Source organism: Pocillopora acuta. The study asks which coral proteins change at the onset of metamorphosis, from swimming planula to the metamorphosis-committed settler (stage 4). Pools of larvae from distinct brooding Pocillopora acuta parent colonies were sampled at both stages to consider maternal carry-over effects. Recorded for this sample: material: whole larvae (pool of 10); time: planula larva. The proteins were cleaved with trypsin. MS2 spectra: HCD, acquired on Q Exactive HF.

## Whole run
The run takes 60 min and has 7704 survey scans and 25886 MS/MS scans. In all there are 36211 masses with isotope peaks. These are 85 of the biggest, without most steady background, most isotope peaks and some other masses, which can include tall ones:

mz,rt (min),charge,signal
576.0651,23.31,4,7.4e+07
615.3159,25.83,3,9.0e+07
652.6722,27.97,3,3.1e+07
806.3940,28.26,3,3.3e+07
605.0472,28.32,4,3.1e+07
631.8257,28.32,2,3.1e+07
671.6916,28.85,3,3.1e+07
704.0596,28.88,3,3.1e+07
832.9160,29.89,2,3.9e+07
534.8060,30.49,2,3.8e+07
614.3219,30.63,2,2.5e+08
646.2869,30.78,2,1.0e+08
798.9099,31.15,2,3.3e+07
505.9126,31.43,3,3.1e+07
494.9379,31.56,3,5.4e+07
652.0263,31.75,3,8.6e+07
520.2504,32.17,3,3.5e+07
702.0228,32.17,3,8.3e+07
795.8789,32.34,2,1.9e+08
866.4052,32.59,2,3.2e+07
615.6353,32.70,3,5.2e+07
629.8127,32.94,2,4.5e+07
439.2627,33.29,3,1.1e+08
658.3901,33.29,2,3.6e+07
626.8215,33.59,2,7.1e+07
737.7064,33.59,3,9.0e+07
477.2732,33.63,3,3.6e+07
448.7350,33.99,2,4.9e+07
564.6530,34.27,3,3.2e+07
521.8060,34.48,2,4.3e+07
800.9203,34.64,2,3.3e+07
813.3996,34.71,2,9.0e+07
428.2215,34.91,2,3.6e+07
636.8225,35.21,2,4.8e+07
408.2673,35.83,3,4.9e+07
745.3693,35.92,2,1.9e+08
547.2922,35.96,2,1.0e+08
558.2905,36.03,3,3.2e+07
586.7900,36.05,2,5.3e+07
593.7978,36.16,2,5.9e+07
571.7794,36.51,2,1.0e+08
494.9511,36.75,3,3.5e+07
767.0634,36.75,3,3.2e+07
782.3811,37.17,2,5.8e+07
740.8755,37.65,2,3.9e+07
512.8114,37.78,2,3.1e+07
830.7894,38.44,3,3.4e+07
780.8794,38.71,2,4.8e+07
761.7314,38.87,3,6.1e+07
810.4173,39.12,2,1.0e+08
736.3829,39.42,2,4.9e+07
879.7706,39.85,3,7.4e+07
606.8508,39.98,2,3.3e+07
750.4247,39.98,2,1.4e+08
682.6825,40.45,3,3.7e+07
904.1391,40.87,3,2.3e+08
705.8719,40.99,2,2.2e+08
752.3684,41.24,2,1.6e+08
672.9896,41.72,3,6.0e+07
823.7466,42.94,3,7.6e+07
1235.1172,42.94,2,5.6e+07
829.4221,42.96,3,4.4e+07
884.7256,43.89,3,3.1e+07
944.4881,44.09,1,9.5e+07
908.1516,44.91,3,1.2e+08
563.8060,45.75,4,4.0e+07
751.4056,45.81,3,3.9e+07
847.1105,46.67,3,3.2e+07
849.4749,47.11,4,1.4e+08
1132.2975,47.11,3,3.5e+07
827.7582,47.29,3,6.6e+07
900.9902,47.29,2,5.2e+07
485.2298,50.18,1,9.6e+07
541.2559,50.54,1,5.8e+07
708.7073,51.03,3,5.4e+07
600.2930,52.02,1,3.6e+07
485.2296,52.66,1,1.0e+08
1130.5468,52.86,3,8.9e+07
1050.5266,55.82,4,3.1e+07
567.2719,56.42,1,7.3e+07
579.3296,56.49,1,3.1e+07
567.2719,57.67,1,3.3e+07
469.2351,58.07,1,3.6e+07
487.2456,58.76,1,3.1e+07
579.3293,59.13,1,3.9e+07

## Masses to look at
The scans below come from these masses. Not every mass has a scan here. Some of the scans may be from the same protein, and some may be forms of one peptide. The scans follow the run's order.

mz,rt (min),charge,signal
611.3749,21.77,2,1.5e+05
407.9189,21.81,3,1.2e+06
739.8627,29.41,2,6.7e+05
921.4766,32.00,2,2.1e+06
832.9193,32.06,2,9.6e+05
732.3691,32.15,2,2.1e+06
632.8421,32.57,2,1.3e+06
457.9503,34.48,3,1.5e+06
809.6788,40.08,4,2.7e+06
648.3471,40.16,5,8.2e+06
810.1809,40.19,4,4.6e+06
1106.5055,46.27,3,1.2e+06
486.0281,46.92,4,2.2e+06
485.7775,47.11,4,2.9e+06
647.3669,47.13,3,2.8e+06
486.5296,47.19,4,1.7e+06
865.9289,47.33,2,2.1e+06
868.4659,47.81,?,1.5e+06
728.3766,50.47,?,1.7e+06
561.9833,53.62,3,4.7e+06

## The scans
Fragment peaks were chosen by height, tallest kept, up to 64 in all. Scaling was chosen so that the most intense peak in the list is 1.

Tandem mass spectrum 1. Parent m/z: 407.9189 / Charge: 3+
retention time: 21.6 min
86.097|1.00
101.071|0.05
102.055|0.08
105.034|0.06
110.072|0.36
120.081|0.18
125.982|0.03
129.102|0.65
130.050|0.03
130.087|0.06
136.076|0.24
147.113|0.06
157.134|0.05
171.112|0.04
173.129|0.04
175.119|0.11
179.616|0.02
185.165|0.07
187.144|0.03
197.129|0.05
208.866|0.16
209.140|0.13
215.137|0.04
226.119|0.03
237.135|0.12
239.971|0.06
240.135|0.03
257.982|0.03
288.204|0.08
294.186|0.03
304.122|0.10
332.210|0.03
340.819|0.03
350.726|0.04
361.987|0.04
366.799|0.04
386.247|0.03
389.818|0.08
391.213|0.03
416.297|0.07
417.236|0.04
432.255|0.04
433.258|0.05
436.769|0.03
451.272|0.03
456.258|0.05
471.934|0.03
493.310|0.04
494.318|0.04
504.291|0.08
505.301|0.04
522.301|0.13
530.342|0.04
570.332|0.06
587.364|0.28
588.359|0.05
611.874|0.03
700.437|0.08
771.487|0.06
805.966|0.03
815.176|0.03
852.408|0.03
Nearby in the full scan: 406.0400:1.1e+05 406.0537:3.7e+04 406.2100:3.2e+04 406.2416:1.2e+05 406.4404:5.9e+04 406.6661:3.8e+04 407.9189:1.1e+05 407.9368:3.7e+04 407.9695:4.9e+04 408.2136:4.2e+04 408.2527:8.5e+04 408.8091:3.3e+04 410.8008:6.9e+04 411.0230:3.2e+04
Potential peptides:
  HVLTALGNKLR: 99%
Fragment matches: 86.097 is Imm-L/I | 110.072 is Imm-H | 171.112 is int. LG | 175.119 is y1 | 209.140 is a2 | 237.135 is b2 | 288.204 is y2 | 294.186 is y5^2+ | 332.210 is b3-H2O | 350.726 is y6^2+ | 386.247 is y7^2+ | 416.297 is y3 | 433.258 is b4-H2O | 436.769 is y8^2+ | 451.272 is b4 | 493.310 is y9^2+ | 504.291 is b5-H2O | 522.301 is b5 | 530.342 is y4 | 570.332 is y5-NH3 | 587.364 is y5 | 700.437 is y6 | 771.487 is y7

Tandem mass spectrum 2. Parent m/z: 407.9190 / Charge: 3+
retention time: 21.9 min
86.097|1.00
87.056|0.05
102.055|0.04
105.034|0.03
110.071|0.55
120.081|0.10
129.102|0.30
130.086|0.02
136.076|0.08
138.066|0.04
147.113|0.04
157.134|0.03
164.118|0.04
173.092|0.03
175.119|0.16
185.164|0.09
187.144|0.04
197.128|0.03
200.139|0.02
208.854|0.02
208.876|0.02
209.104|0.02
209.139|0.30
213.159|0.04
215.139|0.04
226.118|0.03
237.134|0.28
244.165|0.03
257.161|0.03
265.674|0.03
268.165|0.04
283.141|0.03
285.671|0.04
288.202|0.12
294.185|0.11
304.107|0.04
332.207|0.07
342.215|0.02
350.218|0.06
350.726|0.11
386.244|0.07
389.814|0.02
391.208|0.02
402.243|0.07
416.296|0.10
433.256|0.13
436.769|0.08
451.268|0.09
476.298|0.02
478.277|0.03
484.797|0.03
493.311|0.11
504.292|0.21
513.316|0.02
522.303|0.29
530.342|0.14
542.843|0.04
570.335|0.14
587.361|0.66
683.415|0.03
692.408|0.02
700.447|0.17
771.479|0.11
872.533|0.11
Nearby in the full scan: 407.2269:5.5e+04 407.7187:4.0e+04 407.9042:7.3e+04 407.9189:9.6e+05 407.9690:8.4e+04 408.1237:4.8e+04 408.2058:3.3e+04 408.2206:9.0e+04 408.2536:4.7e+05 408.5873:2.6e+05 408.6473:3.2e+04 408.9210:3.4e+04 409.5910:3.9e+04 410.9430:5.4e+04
Same precursor as scan 1 and at about the same time. The peaks in common include scan 1's y5, y5^2+, y6, y6^2+, y7, y7^2+, y8^2+ and y9^2+.
Potential peptides:
  HVLTALGNKLR: 99%
Fragment matches: 86.097 is Imm-L/I | 87.056 is Imm-N | 110.071 is Imm-H | 173.092 is int. TA | 175.119 is y1 | 185.164 is int. VL-CO | 187.144 is int. LT-CO | 197.128 is int. LT-H2O | 200.139 is y3-NH3^2+ | 209.139 is a2 | 213.159 is int. VL | 215.139 is int. LT | 237.134 is b2 | 257.161 is y4-NH3^2+ | 265.674 is y4^2+ | 285.671 is y5-NH3^2+ | 288.202 is y2 | 294.185 is y5^2+ | 332.207 is b3-H2O | 342.215 is y6-NH3^2+ | 350.218 is b3 | 350.726 is y6^2+ | 386.244 is y7^2+ | 402.243 is parent-NH3^3+ | 416.296 is y3 | 433.256 is b4-H2O | 436.769 is y8^2+ | 451.268 is b4 | 484.797 is y9-NH3^2+ | 493.311 is y9^2+ | 504.292 is b5-H2O | 513.316 is y4-NH3 | 522.303 is b5 | 530.342 is y4 | 542.843 is y10^2+ | 570.335 is y5-NH3 | 587.361 is y5 | 683.415 is y6-NH3 | 692.408 is b7 | 700.447 is y6 | 771.479 is y7 | 872.533 is y8

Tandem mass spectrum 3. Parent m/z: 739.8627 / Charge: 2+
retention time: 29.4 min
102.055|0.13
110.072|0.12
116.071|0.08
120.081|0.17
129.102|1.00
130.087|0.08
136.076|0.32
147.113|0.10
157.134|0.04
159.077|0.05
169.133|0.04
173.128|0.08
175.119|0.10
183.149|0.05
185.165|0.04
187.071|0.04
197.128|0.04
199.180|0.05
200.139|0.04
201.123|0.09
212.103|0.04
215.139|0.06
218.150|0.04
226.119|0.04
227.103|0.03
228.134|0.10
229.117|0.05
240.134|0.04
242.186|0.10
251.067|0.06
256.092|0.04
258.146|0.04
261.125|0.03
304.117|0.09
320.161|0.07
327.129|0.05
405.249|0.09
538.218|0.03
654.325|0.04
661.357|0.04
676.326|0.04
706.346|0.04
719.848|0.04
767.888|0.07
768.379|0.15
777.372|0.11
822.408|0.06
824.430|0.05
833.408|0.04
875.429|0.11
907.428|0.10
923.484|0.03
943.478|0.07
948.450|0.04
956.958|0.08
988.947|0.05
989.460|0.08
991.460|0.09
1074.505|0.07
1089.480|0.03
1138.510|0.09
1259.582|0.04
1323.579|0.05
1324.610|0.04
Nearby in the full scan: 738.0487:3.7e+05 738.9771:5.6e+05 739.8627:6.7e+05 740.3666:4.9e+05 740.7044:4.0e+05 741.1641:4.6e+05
Potential peptides:
  GGIIM[Oxidation]DVTTAEEAR: 90%
Fragment matches: 102.055 is Imm-E | 175.119 is y1 | 200.139 is a3 | 228.134 is b3 | 676.326 is y6 | 777.372 is y7 | 991.460 is y9 | 1074.505 is y10-CH4SO | 1138.510 is y10

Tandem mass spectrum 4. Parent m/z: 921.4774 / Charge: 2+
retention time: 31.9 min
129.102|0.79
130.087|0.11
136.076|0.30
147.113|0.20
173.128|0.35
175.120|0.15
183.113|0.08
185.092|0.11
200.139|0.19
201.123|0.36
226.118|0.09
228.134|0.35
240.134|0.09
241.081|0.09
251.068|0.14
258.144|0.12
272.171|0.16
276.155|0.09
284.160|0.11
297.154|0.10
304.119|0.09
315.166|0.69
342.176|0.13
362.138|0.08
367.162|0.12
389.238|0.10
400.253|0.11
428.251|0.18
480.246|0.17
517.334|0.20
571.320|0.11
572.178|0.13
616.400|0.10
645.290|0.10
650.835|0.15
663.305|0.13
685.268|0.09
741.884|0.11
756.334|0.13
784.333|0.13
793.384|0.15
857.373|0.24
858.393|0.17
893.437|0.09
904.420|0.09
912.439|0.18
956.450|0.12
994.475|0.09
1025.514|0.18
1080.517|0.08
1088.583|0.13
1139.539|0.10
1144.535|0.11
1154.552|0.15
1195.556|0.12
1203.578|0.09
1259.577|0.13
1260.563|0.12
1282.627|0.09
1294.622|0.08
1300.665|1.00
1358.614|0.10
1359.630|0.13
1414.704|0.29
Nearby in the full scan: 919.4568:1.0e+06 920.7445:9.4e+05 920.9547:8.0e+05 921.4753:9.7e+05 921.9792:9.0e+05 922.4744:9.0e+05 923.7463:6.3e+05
Potential peptides:
  SLNLNPDDEDIVKIEK: 99%
Fragment matches: 129.102 is y1-H2O | 130.087 is y1-NH3 | 147.113 is y1 | 173.128 is a2 | 183.113 is b2-H2O | 201.123 is b2 | 258.144 is y2-H2O | 276.155 is y2 | 297.154 is b3-H2O | 315.166 is b3 | 342.176 is int. NLN | 389.238 is y3 | 400.253 is a4 | 428.251 is b4 | 517.334 is y4 | 616.400 is y5 | 650.835 is y11^2+ | 685.268 is int. PDDEDI | 1088.583 is y9 | 1300.665 is y11 | 1414.704 is y12

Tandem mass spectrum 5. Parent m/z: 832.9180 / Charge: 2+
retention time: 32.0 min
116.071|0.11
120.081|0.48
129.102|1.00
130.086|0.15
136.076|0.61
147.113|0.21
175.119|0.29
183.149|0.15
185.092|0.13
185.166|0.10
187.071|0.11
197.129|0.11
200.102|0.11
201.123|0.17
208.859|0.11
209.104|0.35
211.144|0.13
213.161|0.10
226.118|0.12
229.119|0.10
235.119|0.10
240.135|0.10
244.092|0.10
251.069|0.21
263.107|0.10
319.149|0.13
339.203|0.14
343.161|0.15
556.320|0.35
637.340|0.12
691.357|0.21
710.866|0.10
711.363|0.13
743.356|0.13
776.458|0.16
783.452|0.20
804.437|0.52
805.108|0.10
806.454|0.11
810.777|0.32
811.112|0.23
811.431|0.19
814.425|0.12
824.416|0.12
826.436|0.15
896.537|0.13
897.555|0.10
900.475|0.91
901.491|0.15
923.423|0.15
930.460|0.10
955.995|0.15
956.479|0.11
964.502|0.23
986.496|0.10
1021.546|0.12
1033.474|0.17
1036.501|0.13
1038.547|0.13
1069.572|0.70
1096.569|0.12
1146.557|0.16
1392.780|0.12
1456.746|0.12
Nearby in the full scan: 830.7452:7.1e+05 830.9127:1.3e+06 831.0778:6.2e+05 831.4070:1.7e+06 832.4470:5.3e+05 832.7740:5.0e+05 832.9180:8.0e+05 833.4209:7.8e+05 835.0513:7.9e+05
Potential peptides:
  HAQALDSAELFTYAK: 90%
Fragment matches: 120.081 is Imm-F | 129.102 is y1-H2O | 130.086 is y1-NH3 | 136.076 is Imm-Y | 147.113 is y1 | 201.123 is y2-NH3 | 209.104 is b2 | 319.149 is b3-H2O | 824.416 is parent-NH3^2+ | 923.423 is b9 | 1036.501 is b10 | 1456.746 is y13

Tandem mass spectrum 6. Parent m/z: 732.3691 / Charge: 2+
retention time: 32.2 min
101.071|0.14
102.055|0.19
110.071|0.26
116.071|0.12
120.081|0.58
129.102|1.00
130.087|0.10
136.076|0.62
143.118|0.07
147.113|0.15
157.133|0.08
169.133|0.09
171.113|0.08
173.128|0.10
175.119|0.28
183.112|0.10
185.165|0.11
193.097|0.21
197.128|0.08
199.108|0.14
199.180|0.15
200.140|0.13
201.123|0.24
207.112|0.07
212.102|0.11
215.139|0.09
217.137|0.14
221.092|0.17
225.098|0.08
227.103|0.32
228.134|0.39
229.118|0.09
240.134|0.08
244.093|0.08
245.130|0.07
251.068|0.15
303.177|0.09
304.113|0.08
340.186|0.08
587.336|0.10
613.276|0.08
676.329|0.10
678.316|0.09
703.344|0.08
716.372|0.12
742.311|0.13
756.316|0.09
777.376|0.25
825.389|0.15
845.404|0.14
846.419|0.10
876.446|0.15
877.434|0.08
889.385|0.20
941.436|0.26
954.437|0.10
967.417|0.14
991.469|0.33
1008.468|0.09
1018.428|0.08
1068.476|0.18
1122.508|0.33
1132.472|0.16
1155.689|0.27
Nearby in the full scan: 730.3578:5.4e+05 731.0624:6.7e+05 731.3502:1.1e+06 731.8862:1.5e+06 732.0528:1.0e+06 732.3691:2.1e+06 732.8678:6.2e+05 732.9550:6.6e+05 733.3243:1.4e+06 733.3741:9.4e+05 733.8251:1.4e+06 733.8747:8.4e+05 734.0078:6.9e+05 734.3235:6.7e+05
Potential peptides:
  GGIIMDVTTAEEAR via the M+1 peak: 99%
Fragment matches: 102.055 is Imm-E | 175.119 is y1 | 200.140 is a3 | 228.134 is b3 | 676.329 is y6 | 777.376 is y7 | 876.446 is y8 | 991.469 is y9 | 1122.508 is y10

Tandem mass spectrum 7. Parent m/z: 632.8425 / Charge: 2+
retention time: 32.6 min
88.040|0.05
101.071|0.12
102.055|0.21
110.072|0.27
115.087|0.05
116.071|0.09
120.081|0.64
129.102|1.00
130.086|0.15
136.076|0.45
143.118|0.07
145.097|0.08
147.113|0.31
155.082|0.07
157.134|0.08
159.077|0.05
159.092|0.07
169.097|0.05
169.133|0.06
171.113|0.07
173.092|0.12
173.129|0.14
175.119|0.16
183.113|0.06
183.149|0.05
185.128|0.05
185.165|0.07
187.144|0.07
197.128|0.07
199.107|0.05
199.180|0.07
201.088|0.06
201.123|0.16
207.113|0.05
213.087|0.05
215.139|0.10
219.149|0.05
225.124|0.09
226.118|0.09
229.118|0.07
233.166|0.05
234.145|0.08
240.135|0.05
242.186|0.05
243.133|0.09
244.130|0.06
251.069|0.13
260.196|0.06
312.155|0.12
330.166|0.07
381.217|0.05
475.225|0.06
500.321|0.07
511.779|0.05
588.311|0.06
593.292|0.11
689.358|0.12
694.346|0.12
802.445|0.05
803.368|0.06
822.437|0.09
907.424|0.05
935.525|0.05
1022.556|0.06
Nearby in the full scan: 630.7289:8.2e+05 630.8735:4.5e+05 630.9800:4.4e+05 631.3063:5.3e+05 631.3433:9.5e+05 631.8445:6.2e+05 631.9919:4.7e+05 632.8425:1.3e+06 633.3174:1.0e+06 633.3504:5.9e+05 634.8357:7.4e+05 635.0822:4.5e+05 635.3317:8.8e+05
Potential peptides:
  [Acetyl]-SLSLKTPDFSK: 99%
Fragment matches: 88.040 is Imm-D | 102.055 is a1 | 120.081 is Imm-F | 129.102 is y1-H2O | 130.086 is y1-NH3 | 147.113 is y1 | 215.139 is a2 | 225.124 is b2-H2O | 234.145 is y2 | 243.133 is b2 | 312.155 is b3-H2O | 330.166 is b3 | 381.217 is y3 | 511.779 is y9^2+ | 593.292 is y5 | 694.346 is y6 | 822.437 is y7 | 935.525 is y8 | 1022.556 is y9

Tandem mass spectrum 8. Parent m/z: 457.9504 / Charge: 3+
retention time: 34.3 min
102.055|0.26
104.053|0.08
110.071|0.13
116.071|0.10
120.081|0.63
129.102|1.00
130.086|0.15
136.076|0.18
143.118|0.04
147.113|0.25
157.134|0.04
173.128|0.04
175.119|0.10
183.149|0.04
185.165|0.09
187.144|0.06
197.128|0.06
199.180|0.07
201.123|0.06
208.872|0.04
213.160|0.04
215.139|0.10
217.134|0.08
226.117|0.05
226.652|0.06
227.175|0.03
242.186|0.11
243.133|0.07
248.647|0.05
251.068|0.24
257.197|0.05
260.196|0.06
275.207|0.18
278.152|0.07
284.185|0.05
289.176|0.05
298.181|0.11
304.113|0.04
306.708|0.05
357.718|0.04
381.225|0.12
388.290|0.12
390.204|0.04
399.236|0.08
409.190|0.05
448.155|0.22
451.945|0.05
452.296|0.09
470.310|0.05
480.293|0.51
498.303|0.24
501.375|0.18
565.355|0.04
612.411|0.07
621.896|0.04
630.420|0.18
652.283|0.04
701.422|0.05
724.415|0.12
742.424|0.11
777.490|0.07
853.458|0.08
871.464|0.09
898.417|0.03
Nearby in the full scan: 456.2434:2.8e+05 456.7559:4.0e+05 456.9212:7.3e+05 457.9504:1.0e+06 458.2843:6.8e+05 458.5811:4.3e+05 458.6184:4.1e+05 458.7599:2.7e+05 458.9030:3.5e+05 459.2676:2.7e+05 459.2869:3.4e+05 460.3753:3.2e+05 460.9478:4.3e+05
Potential peptides:
  ELRVPFELLKK: 99%
Fragment matches: 102.055 is a1 | 120.081 is Imm-F | 129.102 is y1-H2O | 130.086 is y1-NH3 | 147.113 is y1 | 197.128 is int. VP | 199.180 is int. LL-CO | 215.139 is a2 | 227.175 is int. LL | 242.186 is int. LK | 243.133 is b2 | 257.197 is y2-H2O | 275.207 is y2 | 289.176 is b5-H2O^2+ | 298.181 is b5^2+ | 306.708 is y5-H2O^2+ | 381.225 is b3-H2O | 388.290 is y3 | 390.204 is int. FEL | 399.236 is b3 | 451.945 is parent-H2O^3+ | 470.310 is a4 | 480.293 is b4-H2O | 498.303 is b4 | 501.375 is y4 | 565.355 is y9^2+ | 612.411 is y5-H2O | 621.896 is y10^2+ | 630.420 is y5 | 724.415 is b6-H2O | 742.424 is b6 | 777.490 is y6 | 853.458 is b7-H2O | 871.464 is b7

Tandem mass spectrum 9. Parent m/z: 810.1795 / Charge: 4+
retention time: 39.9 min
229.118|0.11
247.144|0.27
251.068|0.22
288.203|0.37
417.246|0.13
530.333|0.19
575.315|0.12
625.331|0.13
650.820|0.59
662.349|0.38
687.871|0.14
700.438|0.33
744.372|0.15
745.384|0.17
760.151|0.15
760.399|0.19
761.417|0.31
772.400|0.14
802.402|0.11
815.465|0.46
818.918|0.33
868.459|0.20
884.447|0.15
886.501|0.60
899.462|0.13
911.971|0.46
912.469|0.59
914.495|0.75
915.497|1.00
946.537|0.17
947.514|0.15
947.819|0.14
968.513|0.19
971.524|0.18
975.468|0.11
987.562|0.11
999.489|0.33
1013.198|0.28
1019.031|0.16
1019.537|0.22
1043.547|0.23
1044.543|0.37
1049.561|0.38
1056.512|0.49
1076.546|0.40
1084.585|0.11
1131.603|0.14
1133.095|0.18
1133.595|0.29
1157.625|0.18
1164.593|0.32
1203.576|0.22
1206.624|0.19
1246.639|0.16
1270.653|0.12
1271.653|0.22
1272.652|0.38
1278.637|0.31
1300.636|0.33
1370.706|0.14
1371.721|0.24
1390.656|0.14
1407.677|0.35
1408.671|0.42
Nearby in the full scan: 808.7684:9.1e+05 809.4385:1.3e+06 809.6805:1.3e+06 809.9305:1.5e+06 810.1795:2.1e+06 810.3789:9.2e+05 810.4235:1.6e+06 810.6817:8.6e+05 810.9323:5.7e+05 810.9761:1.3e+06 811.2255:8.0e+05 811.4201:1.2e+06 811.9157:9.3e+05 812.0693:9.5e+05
Potential peptides:
  AKPVTAQQFIDTLSVFDKDNAGKVSSAELR via the M+2 peak: 98%
Fragment matches: 288.203 is y2 | 417.246 is y3 | 575.315 is y5 | 625.331 is int. PVTAQQ | 662.349 is y6 | 687.871 is y13^2+ | 745.384 is y14^2+ | 761.417 is y7 | 818.918 is y15^2+ | 868.459 is y16^2+ | 911.971 is y17^2+ | 912.469 is y17^2+ isotope | 946.537 is y9 | 968.513 is y18^2+ | 971.524 is b9 | 1019.031 is y19^2+ | 1019.537 is y19^2+ isotope | 1044.543 is b19-NH3^2+ | 1076.546 is y20^2+ | 1131.603 is y11 | 1133.095 is y21^2+ | 1133.595 is y21^2+ isotope | 1206.624 is y22^2+ | 1246.639 is y12 | 1270.653 is y23^2+

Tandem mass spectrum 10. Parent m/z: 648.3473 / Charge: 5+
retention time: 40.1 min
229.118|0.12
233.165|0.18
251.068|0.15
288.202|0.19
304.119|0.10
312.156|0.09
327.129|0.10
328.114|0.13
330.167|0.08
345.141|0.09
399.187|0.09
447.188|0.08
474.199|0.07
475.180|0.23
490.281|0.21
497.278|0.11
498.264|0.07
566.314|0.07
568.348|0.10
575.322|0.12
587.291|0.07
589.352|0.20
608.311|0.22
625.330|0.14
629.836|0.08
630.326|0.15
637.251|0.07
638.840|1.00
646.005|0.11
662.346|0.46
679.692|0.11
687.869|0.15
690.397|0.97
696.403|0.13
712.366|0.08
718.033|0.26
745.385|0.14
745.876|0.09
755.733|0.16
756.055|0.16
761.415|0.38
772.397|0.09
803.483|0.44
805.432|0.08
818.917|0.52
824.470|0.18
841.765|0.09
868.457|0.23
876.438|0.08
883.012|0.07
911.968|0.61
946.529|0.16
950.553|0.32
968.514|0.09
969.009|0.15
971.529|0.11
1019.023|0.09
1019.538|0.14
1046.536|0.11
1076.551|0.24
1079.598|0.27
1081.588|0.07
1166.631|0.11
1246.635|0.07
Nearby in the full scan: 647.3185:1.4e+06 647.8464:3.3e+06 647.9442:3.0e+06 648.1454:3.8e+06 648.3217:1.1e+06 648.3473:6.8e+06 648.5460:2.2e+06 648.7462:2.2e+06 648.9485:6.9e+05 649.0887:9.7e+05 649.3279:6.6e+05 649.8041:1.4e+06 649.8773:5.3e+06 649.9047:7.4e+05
Potential peptides:
  AKPVTAQQFIDTLSVFDKDNAGKVSSAELR via the M+2 peak: 99%
Fragment matches: 229.118 is int. ID | 288.202 is y2 | 312.156 is int. IDT-H2O | 330.167 is int. IDT | 566.314 is y11^2+ | 568.348 is b6 | 575.322 is y5 | 608.311 is y17^3+ | 625.330 is int. PVTAQQ | 646.005 is y18^3+ | 662.346 is y6 | 679.692 is y19^3+ | 687.869 is y13^2+ | 696.403 is b7 | 718.033 is y20^3+ | 745.385 is y14^2+ | 755.733 is y21^3+ | 761.415 is y7 | 818.917 is y15^2+ | 824.470 is b8 | 868.457 is y16^2+ | 911.968 is y17^2+ | 946.529 is y9 | 968.514 is y18^2+ | 969.009 is y18^2+ isotope | 971.529 is b9 | 1019.023 is y19^2+ | 1076.551 is y20^2+ | 1246.635 is y12

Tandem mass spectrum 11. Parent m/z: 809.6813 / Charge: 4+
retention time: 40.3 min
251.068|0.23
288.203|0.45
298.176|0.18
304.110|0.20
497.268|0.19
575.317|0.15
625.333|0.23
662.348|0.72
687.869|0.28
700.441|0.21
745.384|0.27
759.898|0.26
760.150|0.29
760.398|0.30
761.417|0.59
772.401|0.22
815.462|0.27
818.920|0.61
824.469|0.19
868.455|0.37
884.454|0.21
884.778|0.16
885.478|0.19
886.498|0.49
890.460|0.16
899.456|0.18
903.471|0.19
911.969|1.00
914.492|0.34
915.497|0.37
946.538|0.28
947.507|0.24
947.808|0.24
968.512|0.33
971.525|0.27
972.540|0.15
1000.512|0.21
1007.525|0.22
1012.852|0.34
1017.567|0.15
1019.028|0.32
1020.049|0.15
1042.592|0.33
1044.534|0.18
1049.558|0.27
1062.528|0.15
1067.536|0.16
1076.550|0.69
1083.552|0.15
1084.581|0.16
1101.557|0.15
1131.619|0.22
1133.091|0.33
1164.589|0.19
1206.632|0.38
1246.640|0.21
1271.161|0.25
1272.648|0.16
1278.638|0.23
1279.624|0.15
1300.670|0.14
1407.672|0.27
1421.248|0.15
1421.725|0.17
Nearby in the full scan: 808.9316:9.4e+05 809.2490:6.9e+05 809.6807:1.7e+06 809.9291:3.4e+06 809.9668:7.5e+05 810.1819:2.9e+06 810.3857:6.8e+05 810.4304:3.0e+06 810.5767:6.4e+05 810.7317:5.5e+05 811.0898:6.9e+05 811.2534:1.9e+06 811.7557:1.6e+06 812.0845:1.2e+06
Potential peptides:
  AKPVTAQQFIDTLSVFDKDNAGKVSSAELR: 99%
Fragment matches: 288.203 is y2 | 298.176 is int. PVT | 575.317 is y5 | 625.333 is int. PVTAQQ | 662.348 is y6 | 687.869 is y13^2+ | 745.384 is y14^2+ | 759.898 is y28^4+ | 760.150 is y28^4+ isotope | 760.398 is y28^4+ 2nd isotope | 761.417 is y7 | 818.920 is y15^2+ | 824.469 is b8 | 868.455 is y16^2+ | 911.969 is y17^2+ | 946.538 is y9 | 968.512 is y18^2+ | 971.525 is b9 | 1012.852 is y28^3+ | 1017.567 is y10 | 1019.028 is y19^2+ | 1044.534 is b19-NH3^2+ | 1067.536 is y20-H2O^2+ | 1076.550 is y20^2+ | 1101.557 is b20-NH3^2+ | 1131.619 is y11 | 1133.091 is y21^2+ | 1206.632 is y22^2+ | 1246.640 is y12

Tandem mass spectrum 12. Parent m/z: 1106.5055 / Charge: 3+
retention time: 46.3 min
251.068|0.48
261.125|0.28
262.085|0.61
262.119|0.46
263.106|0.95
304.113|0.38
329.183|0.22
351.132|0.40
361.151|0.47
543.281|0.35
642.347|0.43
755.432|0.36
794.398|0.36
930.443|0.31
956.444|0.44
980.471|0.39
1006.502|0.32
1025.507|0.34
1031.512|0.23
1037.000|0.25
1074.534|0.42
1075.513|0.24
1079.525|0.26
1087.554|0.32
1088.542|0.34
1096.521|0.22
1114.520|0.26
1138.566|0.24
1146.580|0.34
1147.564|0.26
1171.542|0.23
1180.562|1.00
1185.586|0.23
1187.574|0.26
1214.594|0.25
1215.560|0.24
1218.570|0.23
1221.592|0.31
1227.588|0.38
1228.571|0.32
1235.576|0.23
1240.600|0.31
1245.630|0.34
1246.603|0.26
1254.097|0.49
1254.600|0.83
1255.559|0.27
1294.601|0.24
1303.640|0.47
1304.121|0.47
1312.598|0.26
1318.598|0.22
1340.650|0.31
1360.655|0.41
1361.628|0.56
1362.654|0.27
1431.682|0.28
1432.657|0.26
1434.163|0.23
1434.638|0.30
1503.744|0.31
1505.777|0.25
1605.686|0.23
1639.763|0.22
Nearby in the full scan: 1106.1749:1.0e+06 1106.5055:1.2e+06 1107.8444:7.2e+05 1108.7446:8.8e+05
Potential peptides:
  AKEVDVLFEDVGEHAGYVNTADFVNM[Oxidation]VMSN via the M+1 peak: 60%
  AKEVDVLFEDVGEHAGYVNTADFVNM[Oxidation]VMSN[Deamidated]: 30%
  AKEVDVLFEDVGEHAGYVNTADFVN[Deamidated]M[Oxidation]VMSN: 5%
Fragment matches, taking the likeliest candidate: 329.183 is b3 | 351.132 is y3 | 543.281 is b5 | 642.347 is b6 | 755.432 is b7 | 930.443 is b17^2+ | 1037.000 is b19^2+ | 1114.520 is b21-NH3^2+ | 1146.580 is b10 | 1171.542 is b22-H2O^2+ | 1180.562 is b22^2+ | 1245.630 is b11 | 1254.097 is b23^2+ | 1254.600 is b23^2+ isotope | 1294.601 is b24-H2O^2+ | 1303.640 is b24^2+ | 1360.655 is b25^2+ | 1431.682 is b13 | 1434.163 is b26^2+

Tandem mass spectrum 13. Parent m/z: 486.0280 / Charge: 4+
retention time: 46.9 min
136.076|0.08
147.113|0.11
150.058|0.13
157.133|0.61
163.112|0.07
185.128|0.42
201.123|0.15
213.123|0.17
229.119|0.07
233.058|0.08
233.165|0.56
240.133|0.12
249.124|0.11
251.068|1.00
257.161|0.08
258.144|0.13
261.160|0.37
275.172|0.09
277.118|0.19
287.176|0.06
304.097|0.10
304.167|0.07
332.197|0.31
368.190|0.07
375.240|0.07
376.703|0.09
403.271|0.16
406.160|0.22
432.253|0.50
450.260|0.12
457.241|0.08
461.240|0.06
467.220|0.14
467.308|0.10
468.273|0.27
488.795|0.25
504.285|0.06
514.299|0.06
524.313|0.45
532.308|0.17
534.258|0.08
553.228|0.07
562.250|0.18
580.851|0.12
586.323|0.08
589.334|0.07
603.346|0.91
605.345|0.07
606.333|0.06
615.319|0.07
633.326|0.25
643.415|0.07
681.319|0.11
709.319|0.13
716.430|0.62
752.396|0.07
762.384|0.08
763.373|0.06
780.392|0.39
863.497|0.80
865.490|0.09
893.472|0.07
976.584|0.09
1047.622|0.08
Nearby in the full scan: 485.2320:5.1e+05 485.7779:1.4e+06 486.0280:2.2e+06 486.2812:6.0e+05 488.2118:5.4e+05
Potential peptides:
  VKFEEFLAIFLAEKQK via the M+1 peak: 99%
Fragment matches: 147.113 is y1 | 157.133 is int. LA-CO | 185.128 is int. LA | 233.165 is int. FL-CO | 249.124 is int. FE-CO | 257.161 is y2-H2O | 258.144 is y2-NH3 | 261.160 is int. FL | 275.172 is y2 | 277.118 is int. FE | 332.197 is int. FLA | 375.240 is b3 | 403.271 is y3 | 406.160 is int. FEE | 432.253 is y7^2+ | 457.241 is int. AEKQ | 461.240 is int. EFLA | 488.795 is y8^2+ | 504.285 is b4 | 514.299 is y4-H2O | 524.313 is y9^2+ | 532.308 is y4 | 534.258 is int. KFEE | 553.228 is int. FEEF | 580.851 is y10^2+ | 586.323 is y5-NH3 | 603.346 is y5 | 615.319 is b5-H2O | 633.326 is b5 | 716.430 is y6 | 752.396 is a6 | 762.384 is b6-H2O | 763.373 is b6-NH3 | 780.392 is b6 | 863.497 is y7 | 893.472 is b7 | 976.584 is y8 | 1047.622 is y9

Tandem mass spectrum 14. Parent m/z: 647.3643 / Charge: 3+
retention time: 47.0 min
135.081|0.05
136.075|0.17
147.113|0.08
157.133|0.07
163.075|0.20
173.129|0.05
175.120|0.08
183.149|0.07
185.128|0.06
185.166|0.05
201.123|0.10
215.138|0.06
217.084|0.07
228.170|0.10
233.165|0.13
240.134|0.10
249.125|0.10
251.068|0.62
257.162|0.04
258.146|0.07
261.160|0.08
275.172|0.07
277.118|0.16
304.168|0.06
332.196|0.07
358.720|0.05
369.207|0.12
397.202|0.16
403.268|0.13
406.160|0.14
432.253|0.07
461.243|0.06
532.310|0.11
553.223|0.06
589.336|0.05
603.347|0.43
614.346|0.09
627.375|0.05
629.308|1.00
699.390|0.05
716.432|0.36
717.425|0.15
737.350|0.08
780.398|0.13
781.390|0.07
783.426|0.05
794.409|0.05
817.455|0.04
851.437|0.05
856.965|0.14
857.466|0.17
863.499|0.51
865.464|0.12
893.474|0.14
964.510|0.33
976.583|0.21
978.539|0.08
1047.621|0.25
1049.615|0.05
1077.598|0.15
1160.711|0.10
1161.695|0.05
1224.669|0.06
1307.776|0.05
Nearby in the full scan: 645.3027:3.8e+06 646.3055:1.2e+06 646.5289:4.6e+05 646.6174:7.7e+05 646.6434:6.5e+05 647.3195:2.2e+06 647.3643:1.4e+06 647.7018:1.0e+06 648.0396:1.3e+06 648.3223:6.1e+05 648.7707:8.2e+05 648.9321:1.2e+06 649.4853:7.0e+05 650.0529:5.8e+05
Potential peptides:
  VKFEEFLAIFLAEKQK: 90%
Fragment matches: 147.113 is y1 | 157.133 is int. LA-CO | 185.128 is int. LA | 228.170 is b2 | 233.165 is int. FL-CO | 249.125 is int. FE-CO | 257.162 is y2-H2O | 258.146 is y2-NH3 | 261.160 is int. FL | 275.172 is y2 | 277.118 is int. FE | 332.196 is int. FLA | 358.720 is y6^2+ | 403.268 is y3 | 406.160 is int. FEE | 432.253 is y7^2+ | 461.243 is int. EFLA | 532.310 is y4 | 603.347 is y5 | 614.346 is y15^3+ | 716.432 is y6 | 780.398 is b6 | 783.426 is y13^2+ | 856.965 is y14^2+ | 857.466 is y14^2+ isotope | 863.499 is y7 | 893.474 is b7 | 964.510 is b8 | 976.583 is y8 | 1047.621 is y9 | 1077.598 is b9 | 1160.711 is y10 | 1224.669 is b10 | 1307.776 is y11

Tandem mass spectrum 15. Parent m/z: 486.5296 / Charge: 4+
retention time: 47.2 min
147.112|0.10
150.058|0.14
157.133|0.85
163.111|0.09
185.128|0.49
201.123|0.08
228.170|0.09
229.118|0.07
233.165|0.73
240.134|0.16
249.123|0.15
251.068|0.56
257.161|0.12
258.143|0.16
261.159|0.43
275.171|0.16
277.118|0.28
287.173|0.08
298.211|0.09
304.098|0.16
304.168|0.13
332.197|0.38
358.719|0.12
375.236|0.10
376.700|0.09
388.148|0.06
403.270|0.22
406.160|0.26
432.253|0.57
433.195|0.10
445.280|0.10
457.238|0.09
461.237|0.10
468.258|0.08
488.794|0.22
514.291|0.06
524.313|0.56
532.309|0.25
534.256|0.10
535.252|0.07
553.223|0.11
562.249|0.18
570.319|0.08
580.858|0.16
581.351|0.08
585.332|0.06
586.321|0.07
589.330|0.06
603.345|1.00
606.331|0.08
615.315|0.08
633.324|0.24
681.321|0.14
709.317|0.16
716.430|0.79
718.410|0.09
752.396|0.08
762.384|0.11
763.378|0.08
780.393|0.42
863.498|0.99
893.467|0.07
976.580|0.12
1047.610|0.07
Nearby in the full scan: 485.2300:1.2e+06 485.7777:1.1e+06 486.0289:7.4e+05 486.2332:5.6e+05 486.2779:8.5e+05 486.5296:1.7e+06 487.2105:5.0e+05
Potential peptides:
  VKFEEFLAIFLAEKQK via the M+3 peak: 99%
Fragment matches: 147.112 is y1 | 157.133 is int. LA-CO | 185.128 is int. LA | 228.170 is b2 | 233.165 is int. FL-CO | 249.123 is int. FE-CO | 257.161 is y2-H2O | 258.143 is y2-NH3 | 261.159 is int. FL | 275.171 is y2 | 277.118 is int. FE | 298.211 is int. LAI | 332.197 is int. FLA | 358.719 is y6^2+ | 375.236 is b3 | 388.148 is int. FEE-H2O | 403.270 is y3 | 406.160 is int. FEE | 432.253 is y7^2+ | 445.280 is int. FLAI | 457.238 is int. AEKQ | 461.237 is int. EFLA | 488.794 is y8^2+ | 524.313 is y9^2+ | 532.309 is y4 | 534.256 is int. KFEE | 580.858 is y10^2+ | 585.332 is y5-H2O | 586.321 is y5-NH3 | 603.345 is y5 | 615.315 is b5-H2O | 633.324 is b5 | 716.430 is y6 | 752.396 is a6 | 762.384 is b6-H2O | 780.393 is b6 | 863.498 is y7 | 976.580 is y8 | 1047.610 is y9

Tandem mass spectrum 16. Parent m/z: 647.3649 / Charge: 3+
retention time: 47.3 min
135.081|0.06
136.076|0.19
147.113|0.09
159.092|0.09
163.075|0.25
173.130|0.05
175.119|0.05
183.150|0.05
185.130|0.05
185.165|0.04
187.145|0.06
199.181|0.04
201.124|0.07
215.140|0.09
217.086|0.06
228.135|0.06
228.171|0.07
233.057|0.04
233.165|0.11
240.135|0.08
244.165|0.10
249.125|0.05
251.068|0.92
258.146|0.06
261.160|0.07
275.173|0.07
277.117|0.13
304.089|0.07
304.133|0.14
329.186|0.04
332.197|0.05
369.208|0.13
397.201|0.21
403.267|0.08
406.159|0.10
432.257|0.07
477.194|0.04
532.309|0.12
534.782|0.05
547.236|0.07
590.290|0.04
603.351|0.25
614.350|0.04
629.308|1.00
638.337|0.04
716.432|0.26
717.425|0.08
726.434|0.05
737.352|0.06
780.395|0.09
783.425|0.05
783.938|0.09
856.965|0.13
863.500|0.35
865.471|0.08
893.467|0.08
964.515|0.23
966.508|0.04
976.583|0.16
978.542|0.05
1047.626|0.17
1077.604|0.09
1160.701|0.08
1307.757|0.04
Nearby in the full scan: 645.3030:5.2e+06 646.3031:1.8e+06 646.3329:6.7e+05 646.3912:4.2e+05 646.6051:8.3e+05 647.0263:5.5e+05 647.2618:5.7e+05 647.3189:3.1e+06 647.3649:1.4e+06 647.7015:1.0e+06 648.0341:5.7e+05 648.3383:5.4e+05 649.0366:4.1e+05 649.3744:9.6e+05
The same precursor as scan 14 and at about the same time. Shared peaks include that scan's y7^2+, y8, y9, y10, y11, y13^2+, y14^2+ and y15^3+.
Potential peptides:
  VKFEEFLAIFLAEKQK: 99%
Fragment matches: 147.113 is y1 | 228.171 is b2 | 258.146 is y2-NH3 | 275.173 is y2 | 332.197 is int. FLA | 403.267 is y3 | 406.159 is int. FEE | 432.257 is y7^2+ | 532.309 is y4 | 603.351 is y5 | 614.350 is y15^3+ | 716.432 is y6 | 780.395 is b6 | 783.425 is y13^2+ | 856.965 is y14^2+ | 863.500 is y7 | 893.467 is b7 | 964.515 is b8 | 976.583 is y8 | 1047.626 is y9 | 1077.604 is b9 | 1160.701 is y10 | 1307.757 is y11

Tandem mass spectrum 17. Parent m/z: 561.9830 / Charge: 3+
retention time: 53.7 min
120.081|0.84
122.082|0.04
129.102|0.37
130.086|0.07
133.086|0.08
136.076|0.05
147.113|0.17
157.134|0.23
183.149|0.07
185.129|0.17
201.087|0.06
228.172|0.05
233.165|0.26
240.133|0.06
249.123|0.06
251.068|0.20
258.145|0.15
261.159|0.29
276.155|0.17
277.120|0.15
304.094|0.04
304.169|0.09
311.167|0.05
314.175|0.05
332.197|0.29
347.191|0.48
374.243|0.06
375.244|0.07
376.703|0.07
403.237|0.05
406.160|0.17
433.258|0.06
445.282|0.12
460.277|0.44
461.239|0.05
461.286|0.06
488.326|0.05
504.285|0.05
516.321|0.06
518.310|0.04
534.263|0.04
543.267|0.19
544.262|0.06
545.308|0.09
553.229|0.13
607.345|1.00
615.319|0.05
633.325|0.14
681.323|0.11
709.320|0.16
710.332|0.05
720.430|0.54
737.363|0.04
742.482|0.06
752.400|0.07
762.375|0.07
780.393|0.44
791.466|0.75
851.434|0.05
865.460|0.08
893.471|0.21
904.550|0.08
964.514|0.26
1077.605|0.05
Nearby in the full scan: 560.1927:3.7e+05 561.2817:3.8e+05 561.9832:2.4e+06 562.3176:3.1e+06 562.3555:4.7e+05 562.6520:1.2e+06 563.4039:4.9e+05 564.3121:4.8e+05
Compared with scan 14, this peptide measures about 256.14 Da lighter. The peaks in common include scan 14's b2, b6, b7, b8, b9 and y1. Shifted by that mass: scan 14's y6 to 460.277 (y4 here), y7 to 607.345 (y5 here), y8 to 720.430 (y6 here), y9 to 791.466 (y7 here), y10 to 904.550 (y8 here).
Potential peptides:
  VKFEEFLAIFLAEK: 99%
Fragment matches: 120.081 is Imm-F | 129.102 is y1-H2O | 130.086 is y1-NH3 | 147.113 is y1 | 157.134 is int. LA-CO | 185.129 is int. LA | 201.087 is int. AE | 228.172 is b2 | 233.165 is int. FL-CO | 249.123 is int. FE-CO | 258.145 is y2-H2O | 261.159 is int. FL | 276.155 is y2 | 277.120 is int. FE | 332.197 is int. FLA | 347.191 is y3 | 374.243 is int. IFL | 406.160 is int. FEE | 445.282 is int. FLAI | 460.277 is y4 | 461.239 is int. EFLA | 504.285 is b4 | 553.229 is int. FEEF | 607.345 is y5 | 615.319 is b5-H2O | 633.325 is b5 | 720.430 is y6 | 752.400 is a6 | 762.375 is b6-H2O | 780.393 is b6 | 791.466 is y7 | 893.471 is b7 | 904.550 is y8 | 964.514 is b8 | 1077.605 is b9

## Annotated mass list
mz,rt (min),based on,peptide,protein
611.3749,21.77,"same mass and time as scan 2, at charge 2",HVLTALGNKLR,EF-hand domain-containing protein (A0A3M6UFQ5)
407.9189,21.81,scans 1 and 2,HVLTALGNKLR,EF-hand domain-containing protein (A0A3M6UFQ5)
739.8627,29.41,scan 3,GGIIM[Oxidation]DVTTAEEAR,pyridoxal 5'-phosphate synthase (glutamine hydrolyzing) (A0AAU9WG96)
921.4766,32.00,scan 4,SLNLNPDDEDIVKIEK,EF-hand domain-containing protein (A0A3M6UFQ5)
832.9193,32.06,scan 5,HAQALDSAELFTYAK,pyridoxal 5'-phosphate synthase (glutamine hydrolyzing) (A0AAU9WG96)
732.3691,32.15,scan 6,GGIIMDVTTAEEAR via the M+1 peak,pyridoxal 5'-phosphate synthase (glutamine hydrolyzing) (A0AAU9WG96)
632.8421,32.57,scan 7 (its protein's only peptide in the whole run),[Acetyl]-SLSLKTPDFSK,EF-hand domain-containing protein (A0A3M6UGF4) (rests on one peptide)
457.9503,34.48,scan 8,ELRVPFELLKK,pyridoxal 5'-phosphate synthase (glutamine hydrolyzing) (A0AAU9WG96)
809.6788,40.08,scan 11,AKPVTAQQFIDTLSVFDKDNAGKVSSAELR,EF-hand domain-containing protein (A0A3M6UFQ5)
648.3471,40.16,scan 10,AKPVTAQQFIDTLSVFDKDNAGKVSSAELR via the M+2 peak,EF-hand domain-containing protein (A0A3M6UFQ5)
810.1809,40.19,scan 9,AKPVTAQQFIDTLSVFDKDNAGKVSSAELR via the M+2 peak,EF-hand domain-containing protein (A0A3M6UFQ5)
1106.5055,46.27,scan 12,AKEVDVLFEDVGEHAGYVNTADFVNM[Oxidation]VMSN via the M+1 peak (uncertain),EF-hand domain-containing protein (A0A3M6UFQ5)
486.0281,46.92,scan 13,VKFEEFLAIFLAEKQK via the M+1 peak,EF-hand domain-containing protein (A0A3M6UFQ5)
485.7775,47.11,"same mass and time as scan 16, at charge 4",VKFEEFLAIFLAEKQK,EF-hand domain-containing protein (A0A3M6UFQ5)
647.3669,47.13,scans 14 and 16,VKFEEFLAIFLAEKQK,EF-hand domain-containing protein (A0A3M6UFQ5)
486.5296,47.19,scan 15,VKFEEFLAIFLAEKQK via the M+3 peak,EF-hand domain-containing protein (A0A3M6UFQ5)
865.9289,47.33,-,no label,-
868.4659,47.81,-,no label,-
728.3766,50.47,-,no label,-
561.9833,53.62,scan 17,VKFEEFLAIFLAEK,EF-hand domain-containing protein (A0A3M6UFQ5)

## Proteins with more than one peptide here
- Scans 1, 2, 4, 9, 10, 11, 12, 13, 14, 15, 16 and 17: 6 peptides of EF-hand domain-containing protein (pdam_00015539, A0A3M6UFQ5, Pocillopora damicornis). These scans cover residues 38-53 and 60-146 of its 146 residues.
- Scans 3, 5, 6 and 8: 3 peptides of pyridoxal 5'-phosphate synthase (glutamine hydrolyzing) (PMEA_00003947, A0AAU9WG96, Pocillopora meandrina). These scans cover residues 56-69 and 210-235 of its 323 residues.